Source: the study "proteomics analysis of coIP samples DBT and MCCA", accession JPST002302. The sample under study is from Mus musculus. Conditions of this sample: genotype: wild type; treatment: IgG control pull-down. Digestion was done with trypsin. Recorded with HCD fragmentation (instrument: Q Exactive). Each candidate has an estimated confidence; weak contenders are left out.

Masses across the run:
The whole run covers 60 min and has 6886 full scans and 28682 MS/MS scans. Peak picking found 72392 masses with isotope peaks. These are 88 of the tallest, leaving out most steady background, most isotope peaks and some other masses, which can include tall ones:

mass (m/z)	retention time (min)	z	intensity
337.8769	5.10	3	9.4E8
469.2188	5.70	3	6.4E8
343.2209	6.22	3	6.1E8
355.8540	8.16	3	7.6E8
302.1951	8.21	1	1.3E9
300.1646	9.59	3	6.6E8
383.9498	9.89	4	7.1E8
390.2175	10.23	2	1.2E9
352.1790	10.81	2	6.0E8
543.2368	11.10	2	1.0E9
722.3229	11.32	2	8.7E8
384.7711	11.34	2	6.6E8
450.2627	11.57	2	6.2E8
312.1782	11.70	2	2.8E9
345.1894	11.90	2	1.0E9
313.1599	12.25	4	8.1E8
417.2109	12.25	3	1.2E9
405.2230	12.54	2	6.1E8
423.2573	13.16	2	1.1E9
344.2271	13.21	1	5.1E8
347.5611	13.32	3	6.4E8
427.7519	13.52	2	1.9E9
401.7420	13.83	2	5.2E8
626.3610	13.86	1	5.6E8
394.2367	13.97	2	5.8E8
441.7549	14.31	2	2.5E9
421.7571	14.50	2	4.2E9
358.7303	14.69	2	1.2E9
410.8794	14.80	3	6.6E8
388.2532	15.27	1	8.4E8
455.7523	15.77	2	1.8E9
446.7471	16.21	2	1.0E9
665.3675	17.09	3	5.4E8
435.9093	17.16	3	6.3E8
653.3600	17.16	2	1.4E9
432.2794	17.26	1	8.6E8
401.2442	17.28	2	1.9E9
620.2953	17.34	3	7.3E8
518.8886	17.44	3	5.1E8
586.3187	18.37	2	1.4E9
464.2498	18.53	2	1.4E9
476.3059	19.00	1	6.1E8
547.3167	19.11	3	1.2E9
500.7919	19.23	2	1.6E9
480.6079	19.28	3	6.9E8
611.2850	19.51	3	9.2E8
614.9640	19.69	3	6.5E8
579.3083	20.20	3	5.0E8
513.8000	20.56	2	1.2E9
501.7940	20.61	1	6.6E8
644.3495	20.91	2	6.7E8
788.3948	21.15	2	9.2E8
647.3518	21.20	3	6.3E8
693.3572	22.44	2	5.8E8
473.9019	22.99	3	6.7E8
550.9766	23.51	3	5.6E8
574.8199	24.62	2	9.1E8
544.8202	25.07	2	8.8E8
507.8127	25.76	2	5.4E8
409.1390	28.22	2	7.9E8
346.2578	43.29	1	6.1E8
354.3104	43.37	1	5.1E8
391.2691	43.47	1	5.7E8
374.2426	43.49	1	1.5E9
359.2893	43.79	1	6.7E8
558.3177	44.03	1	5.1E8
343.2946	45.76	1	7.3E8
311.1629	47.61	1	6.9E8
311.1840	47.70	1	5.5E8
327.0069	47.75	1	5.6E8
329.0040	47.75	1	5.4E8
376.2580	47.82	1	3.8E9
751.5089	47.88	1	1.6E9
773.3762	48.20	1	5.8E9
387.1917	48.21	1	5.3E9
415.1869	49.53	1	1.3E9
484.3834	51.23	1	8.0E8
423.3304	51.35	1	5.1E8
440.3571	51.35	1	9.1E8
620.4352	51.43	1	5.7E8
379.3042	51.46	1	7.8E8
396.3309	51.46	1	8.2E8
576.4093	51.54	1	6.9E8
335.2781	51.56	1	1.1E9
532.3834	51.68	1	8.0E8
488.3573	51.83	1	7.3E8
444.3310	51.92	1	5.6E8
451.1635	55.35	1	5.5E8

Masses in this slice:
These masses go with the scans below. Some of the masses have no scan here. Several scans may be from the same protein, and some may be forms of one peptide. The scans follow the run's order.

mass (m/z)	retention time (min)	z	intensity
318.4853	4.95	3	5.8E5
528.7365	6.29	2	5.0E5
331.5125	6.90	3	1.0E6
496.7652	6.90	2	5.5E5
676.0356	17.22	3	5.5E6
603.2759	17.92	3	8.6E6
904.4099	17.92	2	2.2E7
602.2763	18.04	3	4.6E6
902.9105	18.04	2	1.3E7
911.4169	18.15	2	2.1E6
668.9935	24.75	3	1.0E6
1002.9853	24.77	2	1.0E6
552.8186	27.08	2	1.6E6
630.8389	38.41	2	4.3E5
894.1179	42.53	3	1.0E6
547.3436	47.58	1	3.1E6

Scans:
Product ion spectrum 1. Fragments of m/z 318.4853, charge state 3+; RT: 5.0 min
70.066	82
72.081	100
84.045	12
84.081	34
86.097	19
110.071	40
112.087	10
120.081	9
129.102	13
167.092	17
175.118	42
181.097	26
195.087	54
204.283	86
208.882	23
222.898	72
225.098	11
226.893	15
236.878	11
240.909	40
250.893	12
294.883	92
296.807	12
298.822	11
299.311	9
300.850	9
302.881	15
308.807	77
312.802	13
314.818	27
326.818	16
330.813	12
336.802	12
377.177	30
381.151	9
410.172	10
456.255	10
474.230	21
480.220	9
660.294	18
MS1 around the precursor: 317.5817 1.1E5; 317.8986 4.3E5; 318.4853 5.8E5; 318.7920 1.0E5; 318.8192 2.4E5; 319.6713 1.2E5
Top hit: VGHGEPSDR (0.98)
Source protein: Hydroxysteroid dehydrogenase-like protein 2 (Hsdl2, Q2TPA8)
Identified fragments:
ion	m/z
immonium P	70.066
immonium V	72.081
immonium E-H2O	84.045
immonium H	110.071
immonium R-NH3	112.087
a2+	129.102
y1+	175.118
y3+	377.177
int(GHGE)	381.151
y4+	474.230
b5+	480.220
y6+	660.294

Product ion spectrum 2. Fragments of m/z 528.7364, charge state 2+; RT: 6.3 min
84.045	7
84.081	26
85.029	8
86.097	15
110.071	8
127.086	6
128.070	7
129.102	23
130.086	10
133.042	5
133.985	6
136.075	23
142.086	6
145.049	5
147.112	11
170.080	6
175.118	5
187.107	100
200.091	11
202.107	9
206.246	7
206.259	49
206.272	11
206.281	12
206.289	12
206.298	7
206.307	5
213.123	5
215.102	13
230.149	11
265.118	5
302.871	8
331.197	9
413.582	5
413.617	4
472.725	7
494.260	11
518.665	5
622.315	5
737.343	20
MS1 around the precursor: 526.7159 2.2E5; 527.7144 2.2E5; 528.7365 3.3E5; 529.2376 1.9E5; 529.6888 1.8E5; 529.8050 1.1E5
Top hit: not identified

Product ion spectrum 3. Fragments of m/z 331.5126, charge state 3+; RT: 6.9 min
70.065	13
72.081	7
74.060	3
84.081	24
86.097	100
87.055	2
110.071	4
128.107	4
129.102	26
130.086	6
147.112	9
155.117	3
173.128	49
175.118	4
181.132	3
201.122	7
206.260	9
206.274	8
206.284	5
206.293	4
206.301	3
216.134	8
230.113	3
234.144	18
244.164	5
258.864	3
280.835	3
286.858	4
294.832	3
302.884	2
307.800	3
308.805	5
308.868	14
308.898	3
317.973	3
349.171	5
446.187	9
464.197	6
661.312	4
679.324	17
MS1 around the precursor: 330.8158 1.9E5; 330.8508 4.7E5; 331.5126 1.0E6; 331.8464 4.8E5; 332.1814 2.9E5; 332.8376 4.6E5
Top hit: LSISKDN(+0.98)SK (0.99)
Source protein: Igh protein (Igh, Q91X92) (or a close relative)
Identified fragments:
ion	m/z
y1++	74.060
immonium K-NH3	84.081
immonium L/I	86.097
y1-H2O+	129.102
y1-NH3+	130.086
y1+	147.112
a2+	173.128
b2+	201.122
y2-H2O+	216.134
y2+	234.144
y3+	349.171
y4-H2O+	446.187
y4+	464.197
y6-H2O+	661.312
y6+	679.324

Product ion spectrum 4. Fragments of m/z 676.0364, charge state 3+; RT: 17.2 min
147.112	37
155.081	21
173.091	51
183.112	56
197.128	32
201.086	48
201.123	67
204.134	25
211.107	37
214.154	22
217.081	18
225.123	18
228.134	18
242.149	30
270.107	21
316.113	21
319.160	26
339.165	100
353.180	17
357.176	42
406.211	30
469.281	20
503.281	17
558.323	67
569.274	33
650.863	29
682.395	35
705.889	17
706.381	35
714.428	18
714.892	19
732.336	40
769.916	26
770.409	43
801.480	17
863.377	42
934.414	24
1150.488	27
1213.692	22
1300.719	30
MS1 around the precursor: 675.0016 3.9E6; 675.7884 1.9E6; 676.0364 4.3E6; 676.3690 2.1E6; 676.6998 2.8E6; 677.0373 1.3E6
Top hit: QVQLQQSDAELVKPGASVK picked at isotope +1 (0.90)
Source protein: Immunoglobulin heavy variable 1-78 (Ighv1-78, A0A0G2JGN3)
Identified fragments:
ion	m/z
y1+	147.112
b2-NH3+	211.107
b2+	228.134
int(DAE)	316.113
b3-NH3+	339.165
b4+	469.281
y6+	558.323
y13++	650.863
y14-H2O++	705.889
y14-NH3++	706.381
y14++	714.892
y15-H2O++	769.916
y15-NH3++	770.409
y12+	1213.692
y13+	1300.719

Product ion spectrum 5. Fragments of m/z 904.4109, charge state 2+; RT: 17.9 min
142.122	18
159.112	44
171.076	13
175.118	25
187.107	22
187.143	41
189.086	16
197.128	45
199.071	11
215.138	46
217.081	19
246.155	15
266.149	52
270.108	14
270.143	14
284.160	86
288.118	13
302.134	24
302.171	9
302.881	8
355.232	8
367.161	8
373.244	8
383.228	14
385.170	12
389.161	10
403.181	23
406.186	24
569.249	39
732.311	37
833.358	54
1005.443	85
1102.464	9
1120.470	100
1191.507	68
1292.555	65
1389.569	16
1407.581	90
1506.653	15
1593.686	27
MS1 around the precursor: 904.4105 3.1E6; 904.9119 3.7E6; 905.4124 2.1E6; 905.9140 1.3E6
Top hit: ITSVDTADTATYYC(+57.02)AR (0.99)
Source protein: Immunoglobulin heavy variable V8-12 (Ighv8-12, A0A0G2JDE1)
Identified fragments:
ion	m/z
int(SV-CO)	159.112
int(TS-H2O)	171.076
y1+	175.118
int(SV)	187.107
a2+	187.143
int(TS)	189.086
b2-H2O+	197.128
int(DT-H2O)	199.071
b2+	215.138
int(DT)	217.081
y2+	246.155
int(DTA-H2O)	270.108
b3-H2O+	284.160
int(DTA)	288.118
int(SVD)	302.134
b3+	302.171
b4-H2O+	383.228
y3-NH3+	389.161
int(TSVD)	403.181
y3+	406.186
y4+	569.249
y5+	732.311
y6+	833.358
y8+	1005.443
y9-H2O+	1102.464
y9+	1120.470
y10+	1191.507
y11+	1292.555
y12-H2O+	1389.569
y12+	1407.581
y13+	1506.653
y14+	1593.686

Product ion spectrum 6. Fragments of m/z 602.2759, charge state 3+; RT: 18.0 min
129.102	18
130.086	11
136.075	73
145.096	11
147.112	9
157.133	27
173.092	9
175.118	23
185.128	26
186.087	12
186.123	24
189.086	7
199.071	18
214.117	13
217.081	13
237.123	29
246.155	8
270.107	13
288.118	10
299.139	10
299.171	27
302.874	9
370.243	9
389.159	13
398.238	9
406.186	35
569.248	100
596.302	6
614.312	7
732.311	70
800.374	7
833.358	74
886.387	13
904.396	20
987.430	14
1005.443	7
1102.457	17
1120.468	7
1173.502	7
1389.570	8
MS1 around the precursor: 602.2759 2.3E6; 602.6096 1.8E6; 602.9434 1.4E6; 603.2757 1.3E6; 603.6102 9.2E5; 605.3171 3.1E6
Top hit: IANVDTADTATYYC(+57.02)AR (0.99)
Source protein: Immunoglobulin heavy variable 8-8 (Ighv8-8, A0A0A6YXQ0)
Identified fragments:
ion	m/z
immonium Y	136.075
int(TA-CO)	145.096
a2+	157.133
int(TA)	173.092
y1+	175.118
b2+	185.128
int(AN)	186.087
int(NV-CO)	186.123
int(DT-CO)	189.086
int(DT-H2O)	199.071
int(NV)	214.117
int(DT)	217.081
y2+	246.155
int(DTA-H2O)	270.107
int(DTA)	288.118
b3+	299.171
a4+	370.243
y3-NH3+	389.159
b4+	398.238
y3+	406.186
y4+	569.248
b6-H2O+	596.302
b6+	614.312
y5+	732.311
b8+	800.374
y6+	833.358
y7-H2O+	886.387
y7+	904.396
y8-H2O+	987.430
y8+	1005.443
y9-H2O+	1102.457
y9+	1120.468
y10-H2O+	1173.502
y12-H2O+	1389.570

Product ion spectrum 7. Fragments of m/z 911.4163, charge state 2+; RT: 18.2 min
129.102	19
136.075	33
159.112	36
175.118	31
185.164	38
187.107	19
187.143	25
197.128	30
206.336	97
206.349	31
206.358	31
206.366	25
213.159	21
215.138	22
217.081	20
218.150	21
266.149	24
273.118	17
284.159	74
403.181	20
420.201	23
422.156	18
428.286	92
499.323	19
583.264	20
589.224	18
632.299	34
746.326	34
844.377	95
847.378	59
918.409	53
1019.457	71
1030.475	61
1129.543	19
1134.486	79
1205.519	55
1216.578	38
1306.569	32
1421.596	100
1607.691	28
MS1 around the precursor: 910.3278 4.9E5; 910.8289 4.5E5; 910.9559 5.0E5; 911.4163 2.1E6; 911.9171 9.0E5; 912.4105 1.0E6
Against scan 5, the neutral mass is about 14.01 Da heavier. Recurring here: scan 5's b2+ and y1+. Moved by the same mass: scan 5's y3+ to 420.201, y4+ to 583.264, y5+ to 746.326, y6+ to 847.378, y8+ to 1019.457.
Top hit: ITSVDTADTATYYC(+71.04)AR (0.75); or other (0.25)
Source protein: Immunoglobulin heavy variable V8-12 (Ighv8-12, A0A0G2JDE1), if the peptide is right
Identified fragments:
ion	m/z
immonium Y	136.075
int(SV-CO)	159.112
y1+	175.118
int(SV)	187.107
a2+	187.143
b2-H2O+	197.128
b2+	215.138
int(DT)	217.081
b3-H2O+	284.159
int(TSVD)	403.181
y3+	420.201
y4+	583.264
y5+	746.326
y6+	847.378
y7+	918.409
y8+	1019.457
y9+	1134.486
y10+	1205.519
y11+	1306.569
y12+	1421.596
y14+	1607.691

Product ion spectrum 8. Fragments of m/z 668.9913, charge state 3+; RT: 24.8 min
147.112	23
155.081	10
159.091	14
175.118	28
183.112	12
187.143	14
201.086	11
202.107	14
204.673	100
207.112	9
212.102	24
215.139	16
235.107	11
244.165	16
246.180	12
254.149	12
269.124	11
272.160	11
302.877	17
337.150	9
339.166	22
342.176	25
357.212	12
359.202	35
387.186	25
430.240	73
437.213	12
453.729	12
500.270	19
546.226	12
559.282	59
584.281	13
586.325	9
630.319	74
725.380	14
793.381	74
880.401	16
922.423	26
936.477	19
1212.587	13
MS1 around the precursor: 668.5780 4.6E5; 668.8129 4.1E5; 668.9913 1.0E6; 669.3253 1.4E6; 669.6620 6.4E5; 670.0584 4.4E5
Top hit: ITGLDPAGPNFEYAEAPSR (0.99)
Source protein: Lipoprotein lipase (Lpl, P11152)
Identified fragments:
ion	m/z
int(GP)	155.081
y1+	175.118
a2+	187.143
int(AE)	201.086
y4-NH3++	207.112
int(PN)	212.102
b2+	215.139
int(YA)	235.107
a3+	244.165
b3-H2O+	254.149
int(GPN)	269.124
b3+	272.160
y3-NH3+	342.176
y3+	359.202
int(TGLD)	387.186
y4+	430.240
int(PAGPN)	437.213
b5+	500.270
y5+	559.282
int(PAGPNF)	584.281
y6+	630.319
b8+	725.380
y7+	793.381
y8+	922.423
b10+	936.477
b12+	1212.587

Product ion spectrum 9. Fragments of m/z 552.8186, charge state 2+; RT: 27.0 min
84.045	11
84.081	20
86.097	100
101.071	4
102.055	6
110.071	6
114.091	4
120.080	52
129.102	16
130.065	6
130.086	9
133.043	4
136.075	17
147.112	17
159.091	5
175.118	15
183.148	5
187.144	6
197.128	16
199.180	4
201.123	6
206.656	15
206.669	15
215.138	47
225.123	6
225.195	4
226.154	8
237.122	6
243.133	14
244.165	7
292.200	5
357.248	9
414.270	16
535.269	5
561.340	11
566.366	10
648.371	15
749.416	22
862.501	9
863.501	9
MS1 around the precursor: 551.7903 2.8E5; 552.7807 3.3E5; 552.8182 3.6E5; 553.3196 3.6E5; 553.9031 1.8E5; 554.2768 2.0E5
Top hit: ELLTSFGPLK (0.98)
Source protein: Splicing factor U2AF 65 kDa subunit (U2af2, P26369)
Identified fragments:
ion	m/z
immonium E-H2O	84.045
immonium K-NH3	84.081
immonium L/I	86.097
a1+	102.055
immonium F	120.080
y1-H2O+	129.102
y1-NH3+	130.086
y1+	147.112
a2+	215.138
b2-H2O+	225.123
b2+	243.133
y3+	357.248
y4+	414.270
y5+	561.340
y6+	648.371
y7+	749.416
y8+	862.501
y8+ isotope	863.501

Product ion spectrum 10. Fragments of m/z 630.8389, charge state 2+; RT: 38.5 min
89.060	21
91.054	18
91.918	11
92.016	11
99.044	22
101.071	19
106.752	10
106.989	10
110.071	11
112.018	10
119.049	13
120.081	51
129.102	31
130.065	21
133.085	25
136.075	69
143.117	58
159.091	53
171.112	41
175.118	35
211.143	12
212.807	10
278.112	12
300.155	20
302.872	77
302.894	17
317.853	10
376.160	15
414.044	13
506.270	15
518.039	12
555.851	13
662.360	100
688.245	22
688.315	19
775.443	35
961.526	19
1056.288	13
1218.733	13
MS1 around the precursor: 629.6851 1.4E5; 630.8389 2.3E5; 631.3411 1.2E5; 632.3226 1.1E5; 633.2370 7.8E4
Top hit: GLEWLGVIW(+31.99)R (0.90)
Source protein: Immunoglobulin heavy variable 2-5 (Ighv2-5, A0A0A6YY69)
Identified fragments:
ion	m/z
a2+	143.117
immonium W	159.091
b2+	171.112
y1+	175.118
b3+	300.155
y2-NH3+	376.160
y3+	506.270
y5+	662.360
y6+	775.443
y7+	961.526

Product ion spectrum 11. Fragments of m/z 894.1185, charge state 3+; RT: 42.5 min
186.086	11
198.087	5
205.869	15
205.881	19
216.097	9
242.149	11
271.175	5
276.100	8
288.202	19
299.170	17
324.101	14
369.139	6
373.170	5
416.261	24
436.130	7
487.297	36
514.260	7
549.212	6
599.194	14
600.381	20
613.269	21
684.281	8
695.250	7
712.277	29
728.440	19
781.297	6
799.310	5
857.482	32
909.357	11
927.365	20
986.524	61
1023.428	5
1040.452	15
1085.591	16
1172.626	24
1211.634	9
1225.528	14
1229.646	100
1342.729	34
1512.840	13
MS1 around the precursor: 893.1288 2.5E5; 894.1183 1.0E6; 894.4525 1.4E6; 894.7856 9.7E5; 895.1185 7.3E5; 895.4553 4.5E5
Top hit: YC(+57.02)M(+15.99)QLSQIQGLIGSVEEQLAQLR (0.99)
Source protein: Keratin, type I cytoskeletal 16 (KRT16, P08779, Homo sapiens) (or a close relative), a common contaminant
Identified fragments:
ion	m/z
int(QG)	186.086
int(SQ-H2O)	198.087
int(SQ)	216.097
int(QL)	242.149
y2-NH3+	271.175
int(M(+15.99)Q)	276.100
y2+	288.202
int(IQG)	299.170
b2+	324.101
int(GSVE)	373.170
y3+	416.261
int(C(+57.02)M(+15.99)Q)	436.130
y4+	487.297
int(C(+57.02)M(+15.99)QL)	549.212
b4+	599.194
y5+	600.381
a5+	684.281
b5-NH3+	695.250
b5+	712.277
y6+	728.440
b6-H2O+	781.297
b6+	799.310
y7+	857.482
b7-H2O+	909.357
b7+	927.365
y8+	986.524
b8-NH3+	1023.428
b8+	1040.452
y9+	1085.591
y10+	1172.626
y11-H2O+	1211.634
b10+	1225.528
y11+	1229.646
y12+	1342.729
y14+	1512.840

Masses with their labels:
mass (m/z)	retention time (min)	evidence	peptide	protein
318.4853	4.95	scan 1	VGHGEPSDR	Hsdl2
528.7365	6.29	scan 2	unassigned	-
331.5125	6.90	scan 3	LSISKDN(+0.98)SK	Igh (or a close relative)
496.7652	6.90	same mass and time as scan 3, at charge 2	LSISKDN(+0.98)SK	Igh (or a close relative)
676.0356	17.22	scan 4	QVQLQQSDAELVKPGASVK picked at isotope +1	Ighv1-78
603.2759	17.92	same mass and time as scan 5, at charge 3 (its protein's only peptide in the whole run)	ITSVDTADTATYYC(+57.02)AR	Ighv8-12 (rests on one peptide)
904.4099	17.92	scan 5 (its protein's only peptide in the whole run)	ITSVDTADTATYYC(+57.02)AR	Ighv8-12 (rests on one peptide)
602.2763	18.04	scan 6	IANVDTADTATYYC(+57.02)AR	Ighv8-8
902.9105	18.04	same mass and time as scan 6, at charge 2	IANVDTADTATYYC(+57.02)AR	Ighv8-8
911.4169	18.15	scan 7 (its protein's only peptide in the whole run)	ITSVDTADTATYYC(+71.04)AR (uncertain)	Ighv8-12, if the peptide is right (rests on one peptide)
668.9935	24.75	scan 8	ITGLDPAGPNFEYAEAPSR	Lpl
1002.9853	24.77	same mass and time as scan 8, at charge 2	ITGLDPAGPNFEYAEAPSR	Lpl
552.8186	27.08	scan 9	ELLTSFGPLK	U2af2
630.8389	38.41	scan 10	GLEWLGVIW(+31.99)R	Ighv2-5
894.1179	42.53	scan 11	YC(+57.02)M(+15.99)QLSQIQGLIGSVEEQLAQLR	KRT16 of Homo sapiens (or a close relative), a contaminant
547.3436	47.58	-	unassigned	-